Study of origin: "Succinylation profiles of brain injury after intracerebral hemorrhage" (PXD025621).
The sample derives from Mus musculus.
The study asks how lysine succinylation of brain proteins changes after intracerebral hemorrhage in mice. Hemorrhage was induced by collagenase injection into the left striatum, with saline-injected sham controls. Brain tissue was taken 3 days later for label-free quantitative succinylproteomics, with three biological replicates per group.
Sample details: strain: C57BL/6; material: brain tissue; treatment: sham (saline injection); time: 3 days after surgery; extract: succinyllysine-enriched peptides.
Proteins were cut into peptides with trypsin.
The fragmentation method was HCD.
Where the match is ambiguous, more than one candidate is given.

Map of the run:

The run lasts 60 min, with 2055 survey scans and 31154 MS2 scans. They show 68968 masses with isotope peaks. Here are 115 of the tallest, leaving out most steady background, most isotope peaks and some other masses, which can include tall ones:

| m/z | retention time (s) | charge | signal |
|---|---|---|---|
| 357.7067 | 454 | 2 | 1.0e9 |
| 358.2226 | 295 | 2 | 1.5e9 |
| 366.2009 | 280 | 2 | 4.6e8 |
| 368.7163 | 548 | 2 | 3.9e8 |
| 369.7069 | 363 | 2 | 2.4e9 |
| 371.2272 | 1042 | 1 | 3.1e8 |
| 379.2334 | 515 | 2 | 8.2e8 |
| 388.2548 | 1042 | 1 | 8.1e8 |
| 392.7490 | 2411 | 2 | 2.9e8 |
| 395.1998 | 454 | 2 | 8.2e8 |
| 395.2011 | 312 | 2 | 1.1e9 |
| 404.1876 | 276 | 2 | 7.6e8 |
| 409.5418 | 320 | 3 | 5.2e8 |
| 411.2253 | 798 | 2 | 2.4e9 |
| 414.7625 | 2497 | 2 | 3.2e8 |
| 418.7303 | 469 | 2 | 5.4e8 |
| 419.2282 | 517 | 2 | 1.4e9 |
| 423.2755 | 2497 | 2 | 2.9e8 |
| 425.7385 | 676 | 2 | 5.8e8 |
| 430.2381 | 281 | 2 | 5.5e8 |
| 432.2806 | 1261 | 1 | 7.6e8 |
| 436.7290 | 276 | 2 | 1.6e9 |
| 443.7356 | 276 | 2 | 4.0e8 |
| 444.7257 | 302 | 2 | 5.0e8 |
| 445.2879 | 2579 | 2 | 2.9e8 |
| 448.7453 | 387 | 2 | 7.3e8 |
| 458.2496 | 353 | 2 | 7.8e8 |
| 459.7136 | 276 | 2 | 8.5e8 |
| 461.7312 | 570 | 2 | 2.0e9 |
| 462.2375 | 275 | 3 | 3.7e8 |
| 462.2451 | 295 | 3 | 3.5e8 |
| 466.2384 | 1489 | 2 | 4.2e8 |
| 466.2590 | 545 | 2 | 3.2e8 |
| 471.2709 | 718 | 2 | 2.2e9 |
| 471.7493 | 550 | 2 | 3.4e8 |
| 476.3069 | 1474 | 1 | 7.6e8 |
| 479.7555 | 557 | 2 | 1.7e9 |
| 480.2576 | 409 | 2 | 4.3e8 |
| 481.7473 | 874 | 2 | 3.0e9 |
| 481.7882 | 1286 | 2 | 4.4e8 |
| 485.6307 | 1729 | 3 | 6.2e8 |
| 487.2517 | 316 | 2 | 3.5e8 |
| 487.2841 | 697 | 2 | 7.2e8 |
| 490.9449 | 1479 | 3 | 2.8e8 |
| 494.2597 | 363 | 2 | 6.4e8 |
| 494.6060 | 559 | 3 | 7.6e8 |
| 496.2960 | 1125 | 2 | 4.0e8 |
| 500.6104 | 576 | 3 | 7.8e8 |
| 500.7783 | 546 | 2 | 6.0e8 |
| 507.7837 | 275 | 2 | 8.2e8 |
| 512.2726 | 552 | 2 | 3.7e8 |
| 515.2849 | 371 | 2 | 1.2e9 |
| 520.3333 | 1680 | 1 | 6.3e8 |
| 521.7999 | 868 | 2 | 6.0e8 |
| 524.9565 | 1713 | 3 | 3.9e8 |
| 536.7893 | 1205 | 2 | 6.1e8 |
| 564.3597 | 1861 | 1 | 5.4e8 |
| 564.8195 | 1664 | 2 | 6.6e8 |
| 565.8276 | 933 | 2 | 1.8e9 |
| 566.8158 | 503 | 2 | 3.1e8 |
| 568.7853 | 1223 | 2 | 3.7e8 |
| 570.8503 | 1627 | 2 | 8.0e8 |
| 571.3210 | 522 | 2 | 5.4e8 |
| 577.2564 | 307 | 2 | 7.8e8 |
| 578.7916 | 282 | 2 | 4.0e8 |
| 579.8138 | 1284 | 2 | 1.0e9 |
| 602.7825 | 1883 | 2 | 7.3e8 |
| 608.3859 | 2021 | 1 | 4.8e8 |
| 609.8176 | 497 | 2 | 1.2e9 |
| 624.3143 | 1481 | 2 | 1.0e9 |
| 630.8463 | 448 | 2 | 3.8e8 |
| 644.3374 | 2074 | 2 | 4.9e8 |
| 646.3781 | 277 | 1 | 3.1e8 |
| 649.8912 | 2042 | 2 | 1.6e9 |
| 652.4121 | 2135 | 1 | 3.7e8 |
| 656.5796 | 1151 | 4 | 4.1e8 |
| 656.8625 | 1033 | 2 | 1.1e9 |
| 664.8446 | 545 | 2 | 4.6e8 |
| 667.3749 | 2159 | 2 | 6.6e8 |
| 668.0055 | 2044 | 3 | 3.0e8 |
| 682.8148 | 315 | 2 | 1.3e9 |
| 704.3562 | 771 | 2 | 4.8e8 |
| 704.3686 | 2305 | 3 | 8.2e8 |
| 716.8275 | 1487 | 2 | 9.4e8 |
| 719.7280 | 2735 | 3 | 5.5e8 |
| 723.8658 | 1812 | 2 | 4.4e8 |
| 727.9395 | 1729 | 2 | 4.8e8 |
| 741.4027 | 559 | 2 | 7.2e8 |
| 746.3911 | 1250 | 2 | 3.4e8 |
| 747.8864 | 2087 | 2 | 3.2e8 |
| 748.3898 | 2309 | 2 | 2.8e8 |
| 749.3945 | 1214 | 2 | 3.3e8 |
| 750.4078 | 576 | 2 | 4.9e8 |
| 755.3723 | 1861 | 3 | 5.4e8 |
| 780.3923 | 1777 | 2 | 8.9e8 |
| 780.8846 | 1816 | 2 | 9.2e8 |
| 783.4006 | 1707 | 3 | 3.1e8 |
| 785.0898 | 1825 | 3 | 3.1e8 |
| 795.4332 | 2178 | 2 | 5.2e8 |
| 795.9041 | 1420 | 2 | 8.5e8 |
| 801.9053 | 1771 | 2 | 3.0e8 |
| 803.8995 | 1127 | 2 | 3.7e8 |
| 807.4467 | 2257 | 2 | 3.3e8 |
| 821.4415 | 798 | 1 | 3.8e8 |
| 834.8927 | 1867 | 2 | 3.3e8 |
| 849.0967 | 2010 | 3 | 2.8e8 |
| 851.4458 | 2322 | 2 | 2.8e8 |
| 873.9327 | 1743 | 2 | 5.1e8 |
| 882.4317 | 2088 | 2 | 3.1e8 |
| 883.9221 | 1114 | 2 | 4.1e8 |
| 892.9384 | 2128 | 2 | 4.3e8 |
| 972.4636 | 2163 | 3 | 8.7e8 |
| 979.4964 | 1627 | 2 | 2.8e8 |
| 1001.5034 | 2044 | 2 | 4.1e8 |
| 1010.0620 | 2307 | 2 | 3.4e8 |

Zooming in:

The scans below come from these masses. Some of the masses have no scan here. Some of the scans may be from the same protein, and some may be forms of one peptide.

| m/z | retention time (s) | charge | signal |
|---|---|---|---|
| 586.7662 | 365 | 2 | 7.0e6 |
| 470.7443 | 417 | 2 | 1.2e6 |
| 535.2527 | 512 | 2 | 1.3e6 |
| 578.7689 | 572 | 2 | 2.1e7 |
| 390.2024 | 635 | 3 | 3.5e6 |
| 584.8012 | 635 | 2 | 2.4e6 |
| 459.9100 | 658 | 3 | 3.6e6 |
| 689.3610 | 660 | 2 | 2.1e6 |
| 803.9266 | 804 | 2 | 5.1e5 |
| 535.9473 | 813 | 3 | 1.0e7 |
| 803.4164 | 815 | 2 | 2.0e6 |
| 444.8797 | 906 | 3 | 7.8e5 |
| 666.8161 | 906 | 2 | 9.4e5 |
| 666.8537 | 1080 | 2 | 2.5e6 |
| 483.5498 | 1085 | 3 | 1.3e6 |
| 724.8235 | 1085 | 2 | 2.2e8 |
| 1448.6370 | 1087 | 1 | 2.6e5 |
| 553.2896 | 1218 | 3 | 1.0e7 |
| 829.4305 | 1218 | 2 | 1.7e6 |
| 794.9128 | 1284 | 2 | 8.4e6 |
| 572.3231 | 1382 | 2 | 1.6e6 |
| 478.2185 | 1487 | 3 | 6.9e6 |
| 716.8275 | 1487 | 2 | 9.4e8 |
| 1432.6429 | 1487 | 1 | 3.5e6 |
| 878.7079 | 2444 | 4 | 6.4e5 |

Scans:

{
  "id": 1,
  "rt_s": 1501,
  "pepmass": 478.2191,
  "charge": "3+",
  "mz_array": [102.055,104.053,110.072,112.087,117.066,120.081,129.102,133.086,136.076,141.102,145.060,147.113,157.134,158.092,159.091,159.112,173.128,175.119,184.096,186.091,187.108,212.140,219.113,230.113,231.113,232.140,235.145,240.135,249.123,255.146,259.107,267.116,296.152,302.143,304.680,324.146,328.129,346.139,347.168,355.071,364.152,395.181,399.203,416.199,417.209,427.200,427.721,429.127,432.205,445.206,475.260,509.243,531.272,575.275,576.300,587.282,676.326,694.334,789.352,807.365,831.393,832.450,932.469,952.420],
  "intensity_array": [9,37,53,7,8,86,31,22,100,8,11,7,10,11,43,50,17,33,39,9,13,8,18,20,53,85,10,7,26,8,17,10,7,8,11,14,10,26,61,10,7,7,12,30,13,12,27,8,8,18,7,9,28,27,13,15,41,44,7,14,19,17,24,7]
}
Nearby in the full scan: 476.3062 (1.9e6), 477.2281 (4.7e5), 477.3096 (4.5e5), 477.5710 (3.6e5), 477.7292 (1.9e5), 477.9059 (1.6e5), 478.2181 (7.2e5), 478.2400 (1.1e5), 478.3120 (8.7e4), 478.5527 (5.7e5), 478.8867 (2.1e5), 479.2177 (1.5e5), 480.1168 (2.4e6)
First choice: EFSVYMTK[Succinyl]DGR - 0.99
Protein: Aspartate aminotransferase, mitochondrial (Got2, P05202)
Labelled peaks: imm Y (136.08) | imm F (120.08) | y2 (232.14) | y3 (347.17) | internal SV-CO (159.11) | y5 (676.33) | imm M (104.05) | y1 (175.12) | y4 (575.28) | a2 (249.12) | b3-H2O (346.14) | b4-H2O (445.21) | b2-H2O (259.11) | y6 (807.37) | internal SV (187.11) | y1-NH3 (158.09) | a1 (102.06) | y6-H2O (789.35) | imm R-NH3 (112.09) | y6-H2O 2+ (395.18) | y7-H2O (952.42) | b3 (364.15)
Likely co-fragmented peptide: GSIGVWHYVC[Carbamidomethyl]PR (3+), giving b2 (145.06) | y3 (432.21) | y4 (531.27) | y5 (694.33) | y6 (831.39)

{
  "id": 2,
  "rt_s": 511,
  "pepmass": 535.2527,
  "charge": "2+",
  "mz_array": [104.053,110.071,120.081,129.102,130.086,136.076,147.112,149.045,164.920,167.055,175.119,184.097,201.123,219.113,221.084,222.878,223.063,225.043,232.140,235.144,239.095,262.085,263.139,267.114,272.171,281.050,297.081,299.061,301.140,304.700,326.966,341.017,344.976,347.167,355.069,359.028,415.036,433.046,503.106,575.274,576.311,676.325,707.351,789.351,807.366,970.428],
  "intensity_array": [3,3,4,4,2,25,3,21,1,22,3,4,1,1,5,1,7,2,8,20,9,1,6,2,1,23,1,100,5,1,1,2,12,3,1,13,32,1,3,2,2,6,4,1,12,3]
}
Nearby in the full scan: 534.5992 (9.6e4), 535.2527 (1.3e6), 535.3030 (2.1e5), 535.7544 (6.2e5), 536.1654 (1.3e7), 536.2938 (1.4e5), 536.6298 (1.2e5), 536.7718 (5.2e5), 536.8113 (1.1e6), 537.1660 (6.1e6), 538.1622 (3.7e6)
Compared with scan 1, this peptide measures about 363.14 Da lighter. The peaks in common include scan 1's y1, y2, y3, y4, y5 and y6.
First choice: VYMTK[Succinyl]DGR - 0.75
Protein: Aspartate aminotransferase, mitochondrial (Got2, P05202), if the peptide is right
Labelled peaks: imm Y (136.08) | a2 (235.14) | y6 (807.37) | y2 (232.14) | y5 (676.33) | b2 (263.14) | y1 (175.12) | y3 (347.17) | y7 (970.43) | imm M (104.05) | y4 (575.27) | y6-H2O (789.35)

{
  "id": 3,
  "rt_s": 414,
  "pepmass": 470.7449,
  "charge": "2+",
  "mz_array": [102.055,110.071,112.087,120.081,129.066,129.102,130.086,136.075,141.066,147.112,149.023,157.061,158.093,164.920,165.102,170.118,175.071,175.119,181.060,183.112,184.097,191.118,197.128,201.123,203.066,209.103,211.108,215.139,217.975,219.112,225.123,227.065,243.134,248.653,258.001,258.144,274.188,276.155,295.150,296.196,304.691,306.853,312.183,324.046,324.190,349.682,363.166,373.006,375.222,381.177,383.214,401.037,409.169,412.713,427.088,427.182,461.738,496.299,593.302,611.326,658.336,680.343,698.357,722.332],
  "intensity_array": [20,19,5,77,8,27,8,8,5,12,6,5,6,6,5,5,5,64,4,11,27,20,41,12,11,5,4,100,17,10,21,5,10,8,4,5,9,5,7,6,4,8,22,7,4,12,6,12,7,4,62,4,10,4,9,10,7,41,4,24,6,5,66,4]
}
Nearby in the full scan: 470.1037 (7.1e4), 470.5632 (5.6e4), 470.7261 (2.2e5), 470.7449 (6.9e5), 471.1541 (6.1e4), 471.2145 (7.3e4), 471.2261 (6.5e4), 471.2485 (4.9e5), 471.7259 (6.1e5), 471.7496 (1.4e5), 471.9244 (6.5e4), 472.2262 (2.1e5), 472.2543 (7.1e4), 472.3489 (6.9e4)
First choice: ELSDIAHR - 0.99
Protein: Fructose-bisphosphate aldolase A (Aldoa, P05064)
Labelled peaks: a2 (215.14) | y6 (698.36) | y1 (175.12) | y3 (383.21) | y4 (496.30) | y5 (611.33) | b2-H2O (225.12) | a1 (102.06) | imm H (110.07) | internal LS (201.12) | y6 2+ (349.68) | internal SD (203.07) | internal LS-H2O (183.11) | b4-H2O (427.18) | b2 (243.13) | y4 2+ (248.65) | parent-H2O 2+ (461.74) | y2-NH3 (295.15) | y1-NH3 (158.09) | internal AH (209.10) | y6-H2O (680.34) | internal SD-CO (175.07) | imm R-NH3 (112.09)

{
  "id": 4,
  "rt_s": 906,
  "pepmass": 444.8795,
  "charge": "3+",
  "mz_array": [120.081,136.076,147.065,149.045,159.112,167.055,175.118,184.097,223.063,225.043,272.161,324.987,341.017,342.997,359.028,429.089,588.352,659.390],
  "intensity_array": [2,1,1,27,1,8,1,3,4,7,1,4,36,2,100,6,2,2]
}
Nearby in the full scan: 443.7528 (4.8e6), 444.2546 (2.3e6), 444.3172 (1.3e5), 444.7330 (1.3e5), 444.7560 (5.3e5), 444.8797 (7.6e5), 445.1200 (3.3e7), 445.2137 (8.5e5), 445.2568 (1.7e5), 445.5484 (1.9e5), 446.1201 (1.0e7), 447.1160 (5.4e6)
First choice: EFSVYMTKDGR - 0.60
Protein: Aspartate aminotransferase, mitochondrial (Got2, P05202), if the peptide is right
Labelled peaks: imm F (120.08) | imm Y (136.08) | y1 (175.12)

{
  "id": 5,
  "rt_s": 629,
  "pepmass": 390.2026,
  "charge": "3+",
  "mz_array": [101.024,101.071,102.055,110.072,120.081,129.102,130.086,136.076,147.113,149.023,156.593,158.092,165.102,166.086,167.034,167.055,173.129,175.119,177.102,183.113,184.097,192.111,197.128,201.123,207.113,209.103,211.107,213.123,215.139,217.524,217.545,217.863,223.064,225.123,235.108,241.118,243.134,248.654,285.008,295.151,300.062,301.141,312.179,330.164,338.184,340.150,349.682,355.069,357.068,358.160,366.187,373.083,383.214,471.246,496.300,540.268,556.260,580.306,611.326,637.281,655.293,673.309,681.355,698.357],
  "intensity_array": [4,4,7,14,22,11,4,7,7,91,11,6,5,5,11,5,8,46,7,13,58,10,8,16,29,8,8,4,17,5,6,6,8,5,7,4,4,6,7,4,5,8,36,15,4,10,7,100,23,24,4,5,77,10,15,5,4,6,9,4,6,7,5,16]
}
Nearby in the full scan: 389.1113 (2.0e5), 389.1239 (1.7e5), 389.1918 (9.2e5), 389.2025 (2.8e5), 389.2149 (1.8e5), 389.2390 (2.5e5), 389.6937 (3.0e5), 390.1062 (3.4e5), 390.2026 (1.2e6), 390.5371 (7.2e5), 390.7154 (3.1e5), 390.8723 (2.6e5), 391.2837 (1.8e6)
Compared with scan 3, this peptide measures about 228.11 Da heavier. Shared peaks include that scan's y1, y3, y4, y4 2+, y5, y6 and y6 2+. Shifted by that mass: that scan's b2 to 471.25 (b3 here).
First choice: K[Succinyl]ELSDIAHR - 0.99
Protein: Fructose-bisphosphate aldolase A (Aldoa, P05064)
Labelled peaks: y3 (383.21) | y1 (175.12) | y2 (312.18) | b2 (358.16) | a1 (201.12) | y6 (698.36) | y4 (496.30) | a2 (330.16) | imm H (110.07) | y2 2+ (156.59) | y3 2+ (192.11) | b3 (471.25) | b2-H2O (340.15) | y5 (611.33) | imm E (102.06) | b5 (673.31) | y6 2+ (349.68) | y4 2+ (248.65) | y1-NH3 (158.09) | b5-H2O (655.29) | b4-H2O (540.27) | y3-NH3 (366.19) | y2-NH3 (295.15)

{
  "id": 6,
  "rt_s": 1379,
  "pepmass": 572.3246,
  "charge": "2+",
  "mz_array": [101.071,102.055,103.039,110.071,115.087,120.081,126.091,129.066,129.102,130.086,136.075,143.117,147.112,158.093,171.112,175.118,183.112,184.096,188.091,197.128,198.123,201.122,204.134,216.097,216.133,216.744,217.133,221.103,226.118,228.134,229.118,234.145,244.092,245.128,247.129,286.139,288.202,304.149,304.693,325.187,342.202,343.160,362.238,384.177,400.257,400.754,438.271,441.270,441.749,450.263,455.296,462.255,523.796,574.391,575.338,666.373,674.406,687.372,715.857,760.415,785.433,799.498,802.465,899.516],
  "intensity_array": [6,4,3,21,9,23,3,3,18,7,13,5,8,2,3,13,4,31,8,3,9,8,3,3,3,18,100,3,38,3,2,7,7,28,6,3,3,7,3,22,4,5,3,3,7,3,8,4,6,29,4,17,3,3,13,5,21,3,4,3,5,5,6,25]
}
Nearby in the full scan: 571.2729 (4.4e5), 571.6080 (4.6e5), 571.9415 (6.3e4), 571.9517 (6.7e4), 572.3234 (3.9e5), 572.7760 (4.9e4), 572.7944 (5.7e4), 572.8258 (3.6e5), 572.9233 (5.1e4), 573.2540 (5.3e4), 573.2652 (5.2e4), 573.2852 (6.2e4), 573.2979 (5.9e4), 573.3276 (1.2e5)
First choice: PFPQVIK[Succinyl]SK - 0.90
Protein: Fructose-bisphosphate aldolase A (Aldoa, P05064)
Labelled peaks: a2 (217.13) | internal PQ (226.12) | y7 2+ (450.26) | b2 (245.13) | y7 (899.52) | imm F (120.08) | internal PQV (325.19) | y5 (674.41) | y1-H2O (129.10) | y3 (462.26) | y4 (575.34) | internal PQ-CO (198.12) | internal PQVI (438.27) | y1 (147.11) | y2 (234.15) | y1-NH3 (130.09) | y6 (802.47) | imm Q (101.07) | y7-NH3 2+ (441.75) | y6-NH3 (785.43) | internal VIK[Succinyl] (441.27) | internal IK[Succinyl] (342.20) | internal QV (228.13) | y8 2+ (523.80) | y2-H2O (216.13)

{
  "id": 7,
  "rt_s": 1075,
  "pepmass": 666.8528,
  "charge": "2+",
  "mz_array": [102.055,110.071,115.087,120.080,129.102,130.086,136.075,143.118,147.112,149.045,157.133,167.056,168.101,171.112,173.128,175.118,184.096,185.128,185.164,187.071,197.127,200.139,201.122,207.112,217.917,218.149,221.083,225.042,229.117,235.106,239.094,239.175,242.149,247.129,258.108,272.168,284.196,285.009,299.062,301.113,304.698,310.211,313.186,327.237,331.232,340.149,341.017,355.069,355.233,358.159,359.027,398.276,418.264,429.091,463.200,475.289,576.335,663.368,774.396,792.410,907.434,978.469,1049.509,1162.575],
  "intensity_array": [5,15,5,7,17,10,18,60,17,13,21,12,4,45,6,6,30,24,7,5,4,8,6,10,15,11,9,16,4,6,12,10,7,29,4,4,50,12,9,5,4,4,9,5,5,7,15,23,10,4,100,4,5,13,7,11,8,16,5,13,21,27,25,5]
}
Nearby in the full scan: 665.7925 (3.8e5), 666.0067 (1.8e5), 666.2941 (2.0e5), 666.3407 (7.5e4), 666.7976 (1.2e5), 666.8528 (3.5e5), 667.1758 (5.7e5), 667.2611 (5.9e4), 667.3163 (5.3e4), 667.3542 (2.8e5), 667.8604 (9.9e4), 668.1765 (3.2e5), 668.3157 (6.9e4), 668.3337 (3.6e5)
First choice: GILAADESTGSIAK - 0.99
Protein: Fructose-bisphosphate aldolase A (Aldoa, P05064)
Labelled peaks: a2 (143.12) | b3 (284.20) | b2 (171.11) | y10 (978.47) | y11 (1049.51) | y9 (907.43) | y1 (147.11) | y1-H2O (129.10) | y7 (663.37) | y8 (792.41) | y2 (218.15) | y5 (475.29) | y1-NH3 (130.09) | b4 (355.23) | y2-H2O (200.14) | y6 (576.34) | y2-NH3 (201.12) | y3 (331.23) | a4 (327.24) | y4 (418.26) | y8-H2O (774.40) | imm E (102.06) | internal AAD (258.11)

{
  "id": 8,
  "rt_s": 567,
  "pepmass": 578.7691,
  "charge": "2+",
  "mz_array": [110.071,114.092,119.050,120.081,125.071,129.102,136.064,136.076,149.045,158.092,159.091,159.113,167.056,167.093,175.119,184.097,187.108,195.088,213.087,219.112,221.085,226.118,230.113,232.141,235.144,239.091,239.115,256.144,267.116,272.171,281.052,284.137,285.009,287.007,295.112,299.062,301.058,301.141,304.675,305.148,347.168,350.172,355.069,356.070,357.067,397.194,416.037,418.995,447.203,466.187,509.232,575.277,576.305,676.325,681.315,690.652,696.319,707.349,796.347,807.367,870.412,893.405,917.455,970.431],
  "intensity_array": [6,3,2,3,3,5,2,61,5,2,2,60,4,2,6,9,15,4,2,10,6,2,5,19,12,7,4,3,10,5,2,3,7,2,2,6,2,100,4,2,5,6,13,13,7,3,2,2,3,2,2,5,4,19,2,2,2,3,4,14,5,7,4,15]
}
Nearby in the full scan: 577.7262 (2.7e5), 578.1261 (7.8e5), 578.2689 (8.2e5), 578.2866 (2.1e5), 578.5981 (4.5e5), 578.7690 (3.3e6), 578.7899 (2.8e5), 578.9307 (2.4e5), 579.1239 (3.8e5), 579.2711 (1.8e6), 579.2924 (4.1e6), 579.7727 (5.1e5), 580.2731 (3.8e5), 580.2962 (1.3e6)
Relative to scan 1, this peptide measures about 276.11 Da lighter. The peaks in common include scan 1's y1, y2, y3, y4, y5 and y6.
First choice: SVYMTK[Succinyl]DGR - 0.90
Protein: Aspartate aminotransferase, mitochondrial (Got2, P05202)
Labelled peaks: imm Y (136.08) | a2 (159.11) | y5 (676.33) | y2 (232.14) | b2 (187.11) | y7 (970.43) | y6 (807.37) | internal YM-CO (267.12) | y1 (175.12) | b3 (350.17) | y3 (347.17) | y4 (575.28) | internal YM (295.11) | y1-NH3 (158.09)

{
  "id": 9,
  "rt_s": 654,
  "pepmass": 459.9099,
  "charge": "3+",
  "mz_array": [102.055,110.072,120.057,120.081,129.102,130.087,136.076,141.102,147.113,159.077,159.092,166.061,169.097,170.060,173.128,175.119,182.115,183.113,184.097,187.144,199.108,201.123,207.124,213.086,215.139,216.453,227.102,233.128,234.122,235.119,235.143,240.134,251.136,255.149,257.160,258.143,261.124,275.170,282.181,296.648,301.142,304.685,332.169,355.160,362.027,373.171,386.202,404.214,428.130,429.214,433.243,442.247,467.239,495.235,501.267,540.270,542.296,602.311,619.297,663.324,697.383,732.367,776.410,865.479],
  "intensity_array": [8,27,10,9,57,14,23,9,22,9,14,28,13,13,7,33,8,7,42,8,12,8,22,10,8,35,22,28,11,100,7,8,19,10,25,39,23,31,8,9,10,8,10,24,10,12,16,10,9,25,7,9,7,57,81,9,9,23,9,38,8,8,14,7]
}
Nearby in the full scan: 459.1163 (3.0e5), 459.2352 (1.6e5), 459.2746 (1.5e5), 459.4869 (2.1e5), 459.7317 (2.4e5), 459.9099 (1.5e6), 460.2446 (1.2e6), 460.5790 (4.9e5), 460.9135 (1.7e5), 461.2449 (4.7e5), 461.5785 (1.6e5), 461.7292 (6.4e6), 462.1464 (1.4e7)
First choice: PHPYPALTPEQK - 0.99
Protein: Fructose-bisphosphate aldolase A (Aldoa, P05064)
Labelled peaks: b2 (235.12) | y4 (501.27) | y1-H2O (129.10) | b4 (495.24) | y2-NH3 (258.14) | b6 (663.32) | y2 (275.17) | internal PY-CO (233.13) | imm H (110.07) | internal PYPA (429.21) | y2-H2O (257.16) | internal PEQ (355.16) | imm Y (136.08) | internal PY (261.12) | y5 (602.31) | y1 (147.11) | internal PE (227.10) | a2 (207.12) | y4 2+ (251.14) | y3-H2O (386.20) | y1-NH3 (130.09) | b7 (776.41) | internal PA (169.10) | internal TP (199.11) | b3 (332.17) | y3 (404.21) | y8 2+ (442.25) | internal PA-CO (141.10) | internal PYPAL (542.30) | b5 2+ (296.65) | internal LT (215.14) | y6-H2O (697.38) | internal LT-CO (187.14) | imm E (102.06) | internal PAL (282.18) | a4 (467.24) | y8-H2O 2+ (433.24) | y8-H2O (865.48)

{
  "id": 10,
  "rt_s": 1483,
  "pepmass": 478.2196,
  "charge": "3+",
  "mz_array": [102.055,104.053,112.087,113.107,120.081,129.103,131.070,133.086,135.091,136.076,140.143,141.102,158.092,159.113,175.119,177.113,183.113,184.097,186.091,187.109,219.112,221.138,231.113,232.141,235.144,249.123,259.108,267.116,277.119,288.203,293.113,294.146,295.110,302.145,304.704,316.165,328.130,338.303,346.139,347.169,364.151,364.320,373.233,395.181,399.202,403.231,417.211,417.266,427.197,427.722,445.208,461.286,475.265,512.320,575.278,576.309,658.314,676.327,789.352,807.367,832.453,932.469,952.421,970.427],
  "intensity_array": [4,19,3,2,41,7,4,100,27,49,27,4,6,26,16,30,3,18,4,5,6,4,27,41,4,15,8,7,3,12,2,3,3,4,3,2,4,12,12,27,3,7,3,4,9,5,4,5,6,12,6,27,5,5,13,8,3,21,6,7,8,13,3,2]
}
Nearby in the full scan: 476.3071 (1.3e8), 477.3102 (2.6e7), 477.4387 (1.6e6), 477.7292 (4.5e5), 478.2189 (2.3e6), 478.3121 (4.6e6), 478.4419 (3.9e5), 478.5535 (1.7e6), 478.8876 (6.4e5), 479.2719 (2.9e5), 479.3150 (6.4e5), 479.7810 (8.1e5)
Same precursor as scan 1 and at about the same time. The peaks in common include that scan's b3, y1, y2, y3, y4, y5 and y6.
First choice: EFSVYMTK[Succinyl]DGR - 0.99
Protein: Aspartate aminotransferase, mitochondrial (Got2, P05202)
Labelled peaks: imm Y (136.08) | y2 (232.14) | imm F (120.08) | y3 (347.17) | y5 (676.33) | imm M (104.05) | y1 (175.12) | a2 (249.12) | y4 (575.28) | b3-H2O (346.14) | b2-H2O (259.11) | y6 (807.37) | b4-H2O (445.21) | y1-NH3 (158.09) | y6-H2O (789.35) | a1 (102.06) | y6-H2O 2+ (395.18) | b2 (277.12) | y7-H2O (952.42) | b3 (364.15) | imm R-NH3 (112.09) | y5-H2O (658.31) | y7 (970.43)

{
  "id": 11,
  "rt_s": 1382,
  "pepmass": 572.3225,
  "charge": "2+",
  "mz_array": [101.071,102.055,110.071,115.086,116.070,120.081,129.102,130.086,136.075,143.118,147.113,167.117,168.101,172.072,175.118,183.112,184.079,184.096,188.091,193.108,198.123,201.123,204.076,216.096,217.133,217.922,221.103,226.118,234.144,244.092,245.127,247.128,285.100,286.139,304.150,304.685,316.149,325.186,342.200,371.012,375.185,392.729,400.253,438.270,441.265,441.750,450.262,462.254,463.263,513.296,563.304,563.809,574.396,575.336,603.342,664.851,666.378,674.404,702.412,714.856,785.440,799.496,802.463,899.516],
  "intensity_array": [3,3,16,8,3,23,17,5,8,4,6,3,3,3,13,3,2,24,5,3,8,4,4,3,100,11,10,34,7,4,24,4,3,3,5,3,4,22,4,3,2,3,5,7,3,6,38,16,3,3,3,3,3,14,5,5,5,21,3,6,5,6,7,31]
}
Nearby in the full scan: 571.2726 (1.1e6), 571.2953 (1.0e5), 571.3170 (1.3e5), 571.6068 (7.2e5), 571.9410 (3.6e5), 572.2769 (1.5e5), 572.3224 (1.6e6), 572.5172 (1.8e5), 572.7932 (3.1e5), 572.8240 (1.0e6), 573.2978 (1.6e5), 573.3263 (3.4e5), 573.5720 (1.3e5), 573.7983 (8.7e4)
The same precursor as scan 6 and at about the same time. Recurring here: scan 6's y1, y2, y3, y4, y5, y6, y7 and y7 2+.
First choice: PFPQVIK[Succinyl]SK - 0.90
Protein: Fructose-bisphosphate aldolase A (Aldoa, P05064)
Labelled peaks: a2 (217.13) | y7 2+ (450.26) | internal PQ (226.12) | y7 (899.52) | b2 (245.13) | imm F (120.08) | internal PQV (325.19) | y5 (674.40) | y1-H2O (129.10) | y3 (462.25) | y4 (575.34) | internal PQ-CO (198.12) | internal PQVI (438.27) | y2 (234.14) | y6 (802.46) | y1 (147.11) | y7-NH3 2+ (441.75) | y1-NH3 (130.09) | y6-NH3 (785.44) | internal PQVIK[Succinyl] (666.38) | internal IK[Succinyl] (342.20) | internal K[Succinyl]S (316.15) | parent-NH3 2+ (563.81) | imm Q (101.07) | y6-H2O 2+ (392.73)

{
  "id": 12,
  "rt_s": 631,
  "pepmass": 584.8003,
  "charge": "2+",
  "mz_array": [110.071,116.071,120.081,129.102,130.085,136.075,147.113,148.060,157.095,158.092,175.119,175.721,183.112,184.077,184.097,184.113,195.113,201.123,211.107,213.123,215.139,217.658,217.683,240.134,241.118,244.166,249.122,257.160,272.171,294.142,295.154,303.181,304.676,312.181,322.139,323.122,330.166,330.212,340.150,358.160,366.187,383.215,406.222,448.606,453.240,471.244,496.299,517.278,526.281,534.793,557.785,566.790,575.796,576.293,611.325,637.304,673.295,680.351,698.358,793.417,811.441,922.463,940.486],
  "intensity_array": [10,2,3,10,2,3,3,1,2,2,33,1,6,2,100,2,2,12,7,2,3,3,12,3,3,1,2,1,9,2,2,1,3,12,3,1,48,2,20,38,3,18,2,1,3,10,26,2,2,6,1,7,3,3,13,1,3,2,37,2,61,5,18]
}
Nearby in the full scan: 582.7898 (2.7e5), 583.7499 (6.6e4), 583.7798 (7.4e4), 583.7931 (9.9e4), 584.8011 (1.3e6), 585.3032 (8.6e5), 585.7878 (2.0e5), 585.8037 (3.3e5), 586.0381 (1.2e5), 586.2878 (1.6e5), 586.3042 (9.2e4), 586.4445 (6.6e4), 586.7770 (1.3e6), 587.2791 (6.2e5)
The same neutral mass as scan 5, at another charge and at about the same time. Recurring here: that scan's b2, b3, y1, y2, y3, y4, y5 and y6.
First choice: K[Succinyl]ELSDIAHR - 0.99
Protein: Fructose-bisphosphate aldolase A (Aldoa, P05064)
Labelled peaks: y7 (811.44) | a2 (330.17) | b2 (358.16) | y6 (698.36) | y1 (175.12) | y4 (496.30) | b2-H2O (340.15) | y8 (940.49) | y3 (383.22) | y5 (611.33) | a1 (201.12) | y2 (312.18) | imm H (110.07) | b3 (471.24) | parent-NH3 2+ (576.29) | parent-H2O 2+ (575.80) | y3-NH3 (366.19) | y7 2+ (406.22) | y6-H2O (680.35) | y2-NH3 (295.15) | y1-NH3 (158.09)

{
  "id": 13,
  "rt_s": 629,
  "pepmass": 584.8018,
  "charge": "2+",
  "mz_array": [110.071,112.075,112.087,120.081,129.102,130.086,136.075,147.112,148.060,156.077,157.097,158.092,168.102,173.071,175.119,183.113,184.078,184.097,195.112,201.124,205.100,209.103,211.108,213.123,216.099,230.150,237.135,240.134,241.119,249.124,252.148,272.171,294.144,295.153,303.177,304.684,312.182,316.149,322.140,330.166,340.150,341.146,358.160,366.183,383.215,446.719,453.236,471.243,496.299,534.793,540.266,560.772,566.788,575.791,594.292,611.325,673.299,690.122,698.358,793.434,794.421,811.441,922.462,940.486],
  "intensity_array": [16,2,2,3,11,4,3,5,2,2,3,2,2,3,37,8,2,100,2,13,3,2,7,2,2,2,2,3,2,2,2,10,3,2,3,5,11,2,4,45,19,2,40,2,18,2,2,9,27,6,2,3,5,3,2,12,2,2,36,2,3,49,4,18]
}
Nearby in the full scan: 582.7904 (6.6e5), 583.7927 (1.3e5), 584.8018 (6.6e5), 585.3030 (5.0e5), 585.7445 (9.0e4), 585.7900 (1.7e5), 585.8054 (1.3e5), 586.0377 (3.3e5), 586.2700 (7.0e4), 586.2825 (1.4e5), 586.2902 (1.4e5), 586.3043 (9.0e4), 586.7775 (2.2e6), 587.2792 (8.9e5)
Same precursor as scan 12 and at about the same time. Recurring here: that scan's b3, y1, y3, y4, y5, y6, y7 and y8.
First choice: K[Succinyl]ELSDIAHR - 0.99
Protein: Fructose-bisphosphate aldolase A (Aldoa, P05064)
Labelled peaks: y7 (811.44) | a2 (330.17) | b2 (358.16) | y1 (175.12) | y6 (698.36) | y4 (496.30) | b2-H2O (340.15) | y3 (383.22) | y8 (940.49) | imm H (110.07) | a1 (201.12) | y5 (611.33) | b3 (471.24) | y7-NH3 (794.42) | parent-H2O 2+ (575.79) | internal AH (209.10) | b5 (673.30) | imm R-NH3 (112.09) | b3-H2O (453.24) | y1-NH3 (158.09) | b4-H2O (540.27) | internal LSD (316.15) | y7-H2O (793.43) | y2-NH3 (295.15)

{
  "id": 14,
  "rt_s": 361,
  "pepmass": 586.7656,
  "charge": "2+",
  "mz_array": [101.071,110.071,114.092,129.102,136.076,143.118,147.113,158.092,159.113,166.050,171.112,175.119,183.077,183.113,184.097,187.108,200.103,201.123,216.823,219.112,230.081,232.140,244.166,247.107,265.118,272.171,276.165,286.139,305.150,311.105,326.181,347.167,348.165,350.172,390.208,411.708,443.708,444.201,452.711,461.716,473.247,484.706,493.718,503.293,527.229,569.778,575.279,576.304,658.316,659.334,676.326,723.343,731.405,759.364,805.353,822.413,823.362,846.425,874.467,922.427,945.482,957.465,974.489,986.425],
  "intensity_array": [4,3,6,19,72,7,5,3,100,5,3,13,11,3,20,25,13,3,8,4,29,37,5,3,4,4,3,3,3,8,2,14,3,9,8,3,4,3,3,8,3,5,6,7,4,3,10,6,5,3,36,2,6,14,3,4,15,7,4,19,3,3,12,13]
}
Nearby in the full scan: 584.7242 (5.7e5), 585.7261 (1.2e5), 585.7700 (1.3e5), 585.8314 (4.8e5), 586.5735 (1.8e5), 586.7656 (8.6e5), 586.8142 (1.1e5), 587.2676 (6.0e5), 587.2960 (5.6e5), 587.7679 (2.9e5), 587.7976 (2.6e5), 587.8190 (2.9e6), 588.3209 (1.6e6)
Against scan 8, the neutral mass is about 15.99 Da heavier. The peaks in common include scan 8's b2, b3, y1, y2, y3, y4 and y5. Moved by the same mass: that scan's y6 to 823.36, y7 to 986.43.
First choice: SVYM[Oxidation]TK[Succinyl]DGR - 0.90
Protein: Aspartate aminotransferase, mitochondrial (Got2, P05202)
Labelled peaks: a2 (159.11) | imm Y (136.08) | y2 (232.14) | y5 (676.33) | b2 (187.11) | y7-CH4SO (922.43) | y6 (823.36) | y3 (347.17) | y6-CH4SO (759.36) | y1 (175.12) | y7 (986.43) | y4 (575.28) | b3 (350.17) | internal YM[Oxidation] (311.11) | y7-CH4SO 2+ (461.72) | y7 2+ (493.72) | y5-H2O (658.32) | y7-H2O 2+ (484.71) | y6-H2O (805.35) | y1-NH3 (158.09)

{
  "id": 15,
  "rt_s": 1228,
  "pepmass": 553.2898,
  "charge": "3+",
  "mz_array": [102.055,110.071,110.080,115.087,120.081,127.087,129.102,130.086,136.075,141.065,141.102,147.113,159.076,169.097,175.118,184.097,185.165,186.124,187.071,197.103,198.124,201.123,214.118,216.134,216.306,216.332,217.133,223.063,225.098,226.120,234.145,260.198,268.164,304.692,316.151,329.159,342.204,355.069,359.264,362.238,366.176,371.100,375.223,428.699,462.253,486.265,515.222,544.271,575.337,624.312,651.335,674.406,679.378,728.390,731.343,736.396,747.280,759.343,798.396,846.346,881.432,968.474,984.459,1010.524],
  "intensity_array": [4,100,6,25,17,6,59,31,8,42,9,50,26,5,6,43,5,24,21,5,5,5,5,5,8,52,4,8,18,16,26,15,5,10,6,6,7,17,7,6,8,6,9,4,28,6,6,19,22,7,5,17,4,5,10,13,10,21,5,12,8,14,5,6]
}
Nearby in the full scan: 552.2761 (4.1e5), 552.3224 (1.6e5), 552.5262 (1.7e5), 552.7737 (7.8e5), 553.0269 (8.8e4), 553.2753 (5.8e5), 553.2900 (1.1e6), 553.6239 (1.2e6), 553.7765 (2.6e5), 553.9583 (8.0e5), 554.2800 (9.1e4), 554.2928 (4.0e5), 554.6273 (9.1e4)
Relative to scan 6, the neutral mass is about 514.21 Da heavier. Shared peaks include that scan's y1, y2, y3, y4 and y5. Shifted by that mass: that scan's b2 to 759.34 (b7 here).
First choice: ADDGRPFPQVIK[Succinyl]SK - 0.99
Protein: Fructose-bisphosphate aldolase A (Aldoa, P05064)
Labelled peaks: y1-H2O (129.10) | y1 (147.11) | y1-NH3 (130.09) | y3 (462.25) | y2 (234.15) | a2 (159.08) | y4 (575.34) | b2 (187.07) | b7 (759.34) | imm F (120.08) | y5 (674.41) | y12 2+ (736.40) | a7 (731.34) | b5 (515.22) | b9 (984.46) | y2-H2O (216.13) | b8 2+ (428.70)

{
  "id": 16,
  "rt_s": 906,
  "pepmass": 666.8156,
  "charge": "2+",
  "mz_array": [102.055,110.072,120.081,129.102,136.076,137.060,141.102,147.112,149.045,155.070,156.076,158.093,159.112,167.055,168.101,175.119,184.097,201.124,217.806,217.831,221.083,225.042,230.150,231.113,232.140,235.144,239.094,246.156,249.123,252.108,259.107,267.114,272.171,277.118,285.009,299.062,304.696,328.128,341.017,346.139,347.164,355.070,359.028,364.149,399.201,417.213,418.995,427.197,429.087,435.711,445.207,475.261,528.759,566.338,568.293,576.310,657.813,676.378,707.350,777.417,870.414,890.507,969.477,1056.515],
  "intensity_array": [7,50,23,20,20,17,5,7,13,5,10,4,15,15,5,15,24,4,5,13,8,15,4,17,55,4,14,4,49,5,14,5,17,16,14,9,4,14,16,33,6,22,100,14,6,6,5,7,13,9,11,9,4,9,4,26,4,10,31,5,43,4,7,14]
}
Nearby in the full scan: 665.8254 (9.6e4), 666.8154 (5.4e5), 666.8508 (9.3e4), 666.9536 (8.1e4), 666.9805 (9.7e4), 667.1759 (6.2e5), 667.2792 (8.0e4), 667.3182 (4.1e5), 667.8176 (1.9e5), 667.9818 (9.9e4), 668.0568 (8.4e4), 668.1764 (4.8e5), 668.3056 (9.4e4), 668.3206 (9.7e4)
Against scan 1, the neutral mass is about 100.02 Da lighter. Recurring here: scan 1's b3, y1, y2 and y3. Shifted by that mass: scan 1's y4 to 475.26, y5 to 576.31, y6 to 707.35.
First choice: EFSVYMTKDGR - 0.99
Protein: Aspartate aminotransferase, mitochondrial (Got2, P05202)
Labelled peaks: y2 (232.14) | a2 (249.12) | y7 (870.41) | b3-H2O (346.14) | y6 (707.35) | y5 (576.31) | imm F (120.08) | imm Y (136.08) | b2 (277.12) | y1 (175.12) | y9 (1056.52) | b2-H2O (259.11) | b3 (364.15) | b4-H2O (445.21) | y7 2+ (435.71) | y4 (475.26) | y8 (969.48) | y7-NH3 2+ (427.20) | a1 (102.06) | y3 (347.16) | parent-H2O 2+ (657.81) | y1-NH3 (158.09) | y9 2+ (528.76) | internal TK (230.15)

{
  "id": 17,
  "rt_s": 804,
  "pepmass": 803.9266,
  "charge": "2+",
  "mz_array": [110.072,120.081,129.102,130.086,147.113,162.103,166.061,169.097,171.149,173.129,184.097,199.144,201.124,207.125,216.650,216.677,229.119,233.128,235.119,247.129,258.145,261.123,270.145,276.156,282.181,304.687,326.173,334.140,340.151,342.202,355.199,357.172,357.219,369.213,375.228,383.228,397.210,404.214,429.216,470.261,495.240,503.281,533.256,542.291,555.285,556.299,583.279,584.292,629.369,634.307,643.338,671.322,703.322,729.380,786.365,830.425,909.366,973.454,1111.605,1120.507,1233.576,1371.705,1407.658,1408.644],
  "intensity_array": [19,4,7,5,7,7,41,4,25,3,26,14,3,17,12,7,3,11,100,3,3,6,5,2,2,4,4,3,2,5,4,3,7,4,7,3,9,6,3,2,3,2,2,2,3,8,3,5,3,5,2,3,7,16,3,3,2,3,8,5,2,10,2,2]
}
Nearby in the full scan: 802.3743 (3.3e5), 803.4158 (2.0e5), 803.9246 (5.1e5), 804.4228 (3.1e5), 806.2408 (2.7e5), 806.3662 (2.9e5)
First choice: PHPYPALTPEQK[Succinyl]K with an M+1 precursor - 0.40
Protein: Fructose-bisphosphate aldolase A (Aldoa, P05064), if the peptide is right
Labelled peaks: b2 (235.12) | imm H (110.07) | a2 (207.13) | y5 (729.38) | internal PY-CO (233.13) | y11 (1371.71) | y9 2+ (556.30) | y9 (1111.61) | y1 (147.11) | y1-H2O (129.10) | y2 (375.23) | internal PY (261.12) | y1-NH3 (130.09) | internal PA (169.10) | internal PALT (383.23) | y6 (830.43) | b4 (495.24) | internal PYPA (429.22) | y3 (503.28) | internal PAL (282.18)

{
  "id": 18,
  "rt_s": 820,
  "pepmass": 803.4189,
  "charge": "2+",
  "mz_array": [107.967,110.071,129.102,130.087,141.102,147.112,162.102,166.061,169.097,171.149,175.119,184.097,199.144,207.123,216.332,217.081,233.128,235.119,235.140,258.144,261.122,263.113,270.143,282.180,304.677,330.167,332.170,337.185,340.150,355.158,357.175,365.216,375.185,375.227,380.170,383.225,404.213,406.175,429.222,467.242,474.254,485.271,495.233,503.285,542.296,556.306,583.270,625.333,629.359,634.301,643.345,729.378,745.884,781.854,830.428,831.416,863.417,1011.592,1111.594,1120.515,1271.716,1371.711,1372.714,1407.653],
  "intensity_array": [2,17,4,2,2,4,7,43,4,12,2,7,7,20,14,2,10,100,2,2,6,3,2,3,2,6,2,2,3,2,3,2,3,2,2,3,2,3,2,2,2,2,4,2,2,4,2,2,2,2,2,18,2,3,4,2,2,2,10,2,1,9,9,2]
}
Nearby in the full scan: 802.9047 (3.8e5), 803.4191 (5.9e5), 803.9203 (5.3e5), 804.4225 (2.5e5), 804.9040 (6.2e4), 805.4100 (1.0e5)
Against scan 9, this peptide measures about 228.12 Da heavier. The peaks in common include that scan's b2, b3, b4 and y1. Moved by the same mass, divided by the ion's charge: that scan's y2 to 503.29 (y3 here), y4 to 729.38 (y5 here), y5 to 830.43 (y6 here), y8 2+ to 556.31 (y9 2+ here).
First choice: PHPYPALTPEQK[Succinyl]K - 0.98
Protein: Fructose-bisphosphate aldolase A (Aldoa, P05064)
Labelled peaks: b2 (235.12) | a2 (207.12) | y5 (729.38) | imm H (110.07) | y9 (1111.59) | internal PY-CO (233.13) | y11 isotope (1372.71) | y11 (1371.71) | internal PY (261.12) | y6 (830.43) | y9 2+ (556.31) | y1-H2O (129.10) | internal PA (169.10) | b4 (495.23) | y1 (147.11) | internal PAL (282.18) | internal QK[Succinyl] (357.18) | b3 (332.17) | internal PEQK[Succinyl] (583.27) | y2 (375.23) | internal PYPALT (643.35) | y1-NH3 (130.09) | internal PA-CO (141.10) | y12-H2O 2+ (745.88) | internal PEQ (355.16) | internal PYPAL (542.30) | y3-H2O (485.27) | a4 (467.24) | y3 (503.29)

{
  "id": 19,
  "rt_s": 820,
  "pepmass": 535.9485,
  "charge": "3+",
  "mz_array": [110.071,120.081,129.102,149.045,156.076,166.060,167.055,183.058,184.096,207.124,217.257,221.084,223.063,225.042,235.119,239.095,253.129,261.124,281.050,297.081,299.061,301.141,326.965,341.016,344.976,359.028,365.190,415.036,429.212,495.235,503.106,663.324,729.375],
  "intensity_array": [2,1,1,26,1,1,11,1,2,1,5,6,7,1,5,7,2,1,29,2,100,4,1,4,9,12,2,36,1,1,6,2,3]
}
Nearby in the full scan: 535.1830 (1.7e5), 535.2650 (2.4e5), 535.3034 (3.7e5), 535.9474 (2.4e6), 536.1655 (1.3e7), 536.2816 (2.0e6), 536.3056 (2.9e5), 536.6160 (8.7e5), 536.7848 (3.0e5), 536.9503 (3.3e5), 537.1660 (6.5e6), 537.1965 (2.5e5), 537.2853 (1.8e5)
First choice: PHPYPALTPEQKK[Succinyl] - 0.45; else PHPYPALTPEQK[Succinyl]K - 0.45
The peaks do not settle the modification site.
Protein: Fructose-bisphosphate aldolase A (Aldoa, P05064)
Labelled peaks, taking the likeliest candidate: b2 (235.12) | y5 (729.38) | imm H (110.07) | y5 2+ (365.19) | b6 (663.32) | b4 (495.24) | a2 (207.12)

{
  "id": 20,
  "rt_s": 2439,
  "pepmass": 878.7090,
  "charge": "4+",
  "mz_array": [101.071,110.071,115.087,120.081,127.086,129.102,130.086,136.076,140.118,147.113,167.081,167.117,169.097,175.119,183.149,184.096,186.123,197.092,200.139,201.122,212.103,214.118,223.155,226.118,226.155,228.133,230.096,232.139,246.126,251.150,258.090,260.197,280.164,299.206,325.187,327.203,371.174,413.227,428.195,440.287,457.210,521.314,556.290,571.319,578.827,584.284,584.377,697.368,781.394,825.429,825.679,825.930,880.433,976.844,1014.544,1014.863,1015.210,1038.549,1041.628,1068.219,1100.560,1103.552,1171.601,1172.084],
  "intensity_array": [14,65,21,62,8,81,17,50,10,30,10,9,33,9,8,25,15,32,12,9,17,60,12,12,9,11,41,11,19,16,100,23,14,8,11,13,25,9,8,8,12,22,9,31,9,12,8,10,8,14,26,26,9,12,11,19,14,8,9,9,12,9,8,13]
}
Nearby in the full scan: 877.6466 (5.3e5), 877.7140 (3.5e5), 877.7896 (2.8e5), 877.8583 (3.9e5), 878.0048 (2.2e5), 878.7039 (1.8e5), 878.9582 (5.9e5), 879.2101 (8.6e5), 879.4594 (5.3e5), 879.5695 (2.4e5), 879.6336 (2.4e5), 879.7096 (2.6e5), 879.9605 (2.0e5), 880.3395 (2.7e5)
First choice: VNPC[Carbamidomethyl]IGGVILFHETLYQK[Succinyl]ADDGRPFPQVIK - 0.90
Protein: Fructose-bisphosphate aldolase A (Aldoa, P05064)
Labelled peaks: y1-H2O (129.10) | imm H (110.07) | imm F (120.08) | b2 (214.12) | imm Y (136.08) | b2-NH3 (197.09) | y1 (147.11) | y28 4+ isotope (825.68) | b15 2+ (825.93) | internal PC[Carbamidomethyl]I (371.17) | y2 (260.20) | y9 2+ (521.31) | y1-NH3 (130.09) | a2 (186.12) | imm Q (101.07) | y28 4+ (825.43) | internal IGGV (327.20) | y25 3+ (976.84) | b5 (584.28) | internal IGG (228.13) | y26 3+ (1014.54) | internal PQV (325.19) | y10 2+ (578.83) | a5 (556.29) | y9 (1041.63) | y17 2+ (1038.55) | y19 2+ (1171.60) | y5 (584.38) | internal PC[Carbamidomethyl]IG (428.20) | y19 3+ (781.39)

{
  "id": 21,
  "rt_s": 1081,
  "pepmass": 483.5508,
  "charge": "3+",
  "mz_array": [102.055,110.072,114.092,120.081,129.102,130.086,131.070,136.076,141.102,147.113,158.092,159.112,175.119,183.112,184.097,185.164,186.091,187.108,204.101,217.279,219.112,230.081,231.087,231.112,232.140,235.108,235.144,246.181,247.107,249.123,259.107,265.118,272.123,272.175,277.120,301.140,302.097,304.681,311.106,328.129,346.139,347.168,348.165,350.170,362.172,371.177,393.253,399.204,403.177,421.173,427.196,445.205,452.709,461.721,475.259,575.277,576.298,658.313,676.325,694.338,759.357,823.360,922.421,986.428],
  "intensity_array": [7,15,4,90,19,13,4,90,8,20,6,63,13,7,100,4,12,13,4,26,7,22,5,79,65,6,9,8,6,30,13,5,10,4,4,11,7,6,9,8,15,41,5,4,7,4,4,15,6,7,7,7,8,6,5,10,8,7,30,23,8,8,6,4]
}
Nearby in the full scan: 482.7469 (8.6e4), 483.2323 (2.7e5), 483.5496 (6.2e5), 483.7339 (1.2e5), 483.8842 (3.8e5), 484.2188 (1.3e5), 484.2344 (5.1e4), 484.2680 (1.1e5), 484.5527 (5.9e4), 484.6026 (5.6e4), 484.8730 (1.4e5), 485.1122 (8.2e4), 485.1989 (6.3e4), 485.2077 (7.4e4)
Against scan 10, the neutral mass is about 15.99 Da heavier. The peaks in common include scan 10's b2, y1, y2, y3, y4 and y5. Moved by the same mass: that scan's y6 to 823.36, y7 to 986.43.
First choice: EFSVYM[Oxidation]TK[Succinyl]DGR - 0.99
Protein: Aspartate aminotransferase, mitochondrial (Got2, P05202)
Labelled peaks: imm F (120.08) | imm Y (136.08) | y2 (232.14) | internal SV-CO (159.11) | y3 (347.17) | a2 (249.12) | y5 (676.33) | b3-H2O (346.14) | b2-H2O (259.11) | internal SV (187.11) | y1 (175.12) | y4 (575.28) | internal YM[Oxidation] (311.11) | y6 (823.36) | y6-CH4SO (759.36) | y5-H2O (658.31) | b4-H2O (445.21) | a1 (102.06) | internal FS (235.11) | y1-NH3 (158.09) | y6-H2O 2+ (403.18) | y7-CH4SO (922.42) | b2 (277.12) | y7 (986.43) | internal SVY (350.17)

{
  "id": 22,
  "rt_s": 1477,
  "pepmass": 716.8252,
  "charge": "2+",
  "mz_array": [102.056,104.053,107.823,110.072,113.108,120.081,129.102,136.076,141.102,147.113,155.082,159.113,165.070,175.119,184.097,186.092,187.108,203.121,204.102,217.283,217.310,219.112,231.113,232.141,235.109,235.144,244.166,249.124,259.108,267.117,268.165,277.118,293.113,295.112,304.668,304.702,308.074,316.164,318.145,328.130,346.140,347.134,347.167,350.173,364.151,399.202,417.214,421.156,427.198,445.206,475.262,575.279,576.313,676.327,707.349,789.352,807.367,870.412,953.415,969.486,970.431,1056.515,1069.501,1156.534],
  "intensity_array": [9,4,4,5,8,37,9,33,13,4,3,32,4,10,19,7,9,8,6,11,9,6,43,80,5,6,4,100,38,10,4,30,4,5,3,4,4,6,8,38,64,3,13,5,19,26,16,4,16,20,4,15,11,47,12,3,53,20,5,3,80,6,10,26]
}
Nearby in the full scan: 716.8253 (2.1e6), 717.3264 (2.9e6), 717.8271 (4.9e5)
Same neutral mass as scan 1, at another charge and at about the same time. Recurring here: that scan's b3, y1, y2, y3, y4, y5 and y6.
First choice: EFSVYMTK[Succinyl]DGR - 0.99
Protein: Aspartate aminotransferase, mitochondrial (Got2, P05202)
Labelled peaks: a2 (249.12) | y7 (970.43) | y2 (232.14) | b3-H2O (346.14) | y6 (807.37) | y5 (676.33) | b2-H2O (259.11) | imm F (120.08) | imm Y (136.08) | internal SV-CO (159.11) | b2 (277.12) | y9 (1156.53) | b4-H2O (445.21) | b3 (364.15) | y4 (575.28) | y3 (347.17) | y8 (1069.50) | internal YM-CO (267.12) | y1 (175.12) | internal SV (187.11) | a1 (102.06) | internal SVY (350.17) | internal FS (235.11) | internal YM (295.11) | imm M (104.05) | y6-H2O (789.35)

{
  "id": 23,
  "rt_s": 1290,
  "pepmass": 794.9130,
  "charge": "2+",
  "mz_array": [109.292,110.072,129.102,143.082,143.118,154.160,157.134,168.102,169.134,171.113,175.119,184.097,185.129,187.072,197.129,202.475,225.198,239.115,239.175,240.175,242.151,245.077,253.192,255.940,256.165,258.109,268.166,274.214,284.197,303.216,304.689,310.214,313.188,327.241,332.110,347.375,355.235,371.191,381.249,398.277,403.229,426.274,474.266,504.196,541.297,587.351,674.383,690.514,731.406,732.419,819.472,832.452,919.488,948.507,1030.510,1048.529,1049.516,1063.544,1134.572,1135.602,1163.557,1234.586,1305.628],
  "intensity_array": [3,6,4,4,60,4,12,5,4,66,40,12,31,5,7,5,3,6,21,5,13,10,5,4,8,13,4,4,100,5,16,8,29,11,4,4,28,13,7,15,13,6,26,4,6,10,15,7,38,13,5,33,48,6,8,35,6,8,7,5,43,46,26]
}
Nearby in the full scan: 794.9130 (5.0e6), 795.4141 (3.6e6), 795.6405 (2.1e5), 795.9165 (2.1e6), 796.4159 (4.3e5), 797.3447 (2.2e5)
Relative to scan 7, the neutral mass is about 256.12 Da heavier. Recurring here: that scan's b2, b3 and b4. Moved by the same mass: that scan's y1 to 403.23 (y2 here), y2 to 474.27 (y3 here), y3 to 587.35 (y4 here), y4 to 674.38 (y5 here), y5 to 731.41 (y6 here).
First choice: GILAADESTGSIAK[Succinyl]R - 0.99
Protein: Fructose-bisphosphate aldolase A (Aldoa, P05064)
Labelled peaks: b3 (284.20) | b2 (171.11) | a2 (143.12) | y8 (919.49) | y11 (1234.59) | y10 (1163.56) | y1 (175.12) | y6 (731.41) | y9 (1048.53) | y7 (832.45) | internal LA (185.13) | b4 (355.24) | y12 (1305.63) | y3 (474.27) | a5 (398.28) | y5 (674.38) | internal LAAD (371.19) | y2 (403.23) | internal AAD (258.11) | internal LA-CO (157.13) | a4 (327.24) | internal DE (245.08) | y4 (587.35) | y9-H2O (1030.51) | internal LAA (256.17) | b5 (426.27) | b6 (541.30) | internal AD (187.07) | internal AA (143.08) | internal DES (332.11)

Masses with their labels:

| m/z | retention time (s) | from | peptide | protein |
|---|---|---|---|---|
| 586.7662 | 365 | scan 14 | SVYM[Oxidation]TK[Succinyl]DGR | Got2 |
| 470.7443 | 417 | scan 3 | ELSDIAHR | Aldoa |
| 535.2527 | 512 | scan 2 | VYMTK[Succinyl]DGR (uncertain) | Got2, if the peptide is right |
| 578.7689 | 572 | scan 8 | SVYMTK[Succinyl]DGR | Got2 |
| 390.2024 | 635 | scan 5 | K[Succinyl]ELSDIAHR | Aldoa |
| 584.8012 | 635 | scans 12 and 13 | K[Succinyl]ELSDIAHR | Aldoa |
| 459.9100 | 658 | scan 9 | PHPYPALTPEQK | Aldoa |
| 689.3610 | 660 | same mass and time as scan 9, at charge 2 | PHPYPALTPEQK | Aldoa |
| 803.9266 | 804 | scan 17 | PHPYPALTPEQK[Succinyl]K with an M+1 precursor (only a guess) | Aldoa, if the peptide is right |
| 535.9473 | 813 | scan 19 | PHPYPALTPEQKK[Succinyl] (site uncertain) | Aldoa |
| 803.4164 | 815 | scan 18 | PHPYPALTPEQK[Succinyl]K | Aldoa |
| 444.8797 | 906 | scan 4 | EFSVYMTKDGR (uncertain) | Got2, if the peptide is right |
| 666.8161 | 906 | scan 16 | EFSVYMTKDGR | Got2 |
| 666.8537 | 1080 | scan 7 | GILAADESTGSIAK | Aldoa |
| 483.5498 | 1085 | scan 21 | EFSVYM[Oxidation]TK[Succinyl]DGR | Got2 |
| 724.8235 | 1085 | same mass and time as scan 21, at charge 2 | EFSVYM[Oxidation]TK[Succinyl]DGR | Got2 |
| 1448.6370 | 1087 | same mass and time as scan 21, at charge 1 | EFSVYM[Oxidation]TK[Succinyl]DGR | Got2 |
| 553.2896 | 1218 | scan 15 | ADDGRPFPQVIK[Succinyl]SK | Aldoa |
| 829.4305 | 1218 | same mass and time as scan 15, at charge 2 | ADDGRPFPQVIK[Succinyl]SK | Aldoa |
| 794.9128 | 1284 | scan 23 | GILAADESTGSIAK[Succinyl]R | Aldoa |
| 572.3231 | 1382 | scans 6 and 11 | PFPQVIK[Succinyl]SK | Aldoa |
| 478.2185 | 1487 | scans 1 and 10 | EFSVYMTK[Succinyl]DGR | Got2 |
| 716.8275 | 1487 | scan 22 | EFSVYMTK[Succinyl]DGR | Got2 |
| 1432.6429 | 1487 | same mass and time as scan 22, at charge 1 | EFSVYMTK[Succinyl]DGR | Got2 |
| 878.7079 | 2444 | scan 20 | VNPC[Carbamidomethyl]IGGVILFHETLYQK[Succinyl]ADDGRPFPQVIK | Aldoa |

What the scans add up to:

- Scans 1, 8, 10, 14, 16, 21 and 22: 2 peptides of Aspartate aminotransferase, mitochondrial (Got2, P05202). These scans cover residues 397-407 of its 430 residues. Scans 2 and 4 may belong here too.
- Scans 3, 5, 6, 7, 9, 11, 12, 13, 15, 18, 19, 20 and 23: 9 peptides of Fructose-bisphosphate aldolase A (Aldoa, P05064). These scans cover residues 2-22, 29-43 and 70-101 of its 364 residues. Scan 17 may belong here too.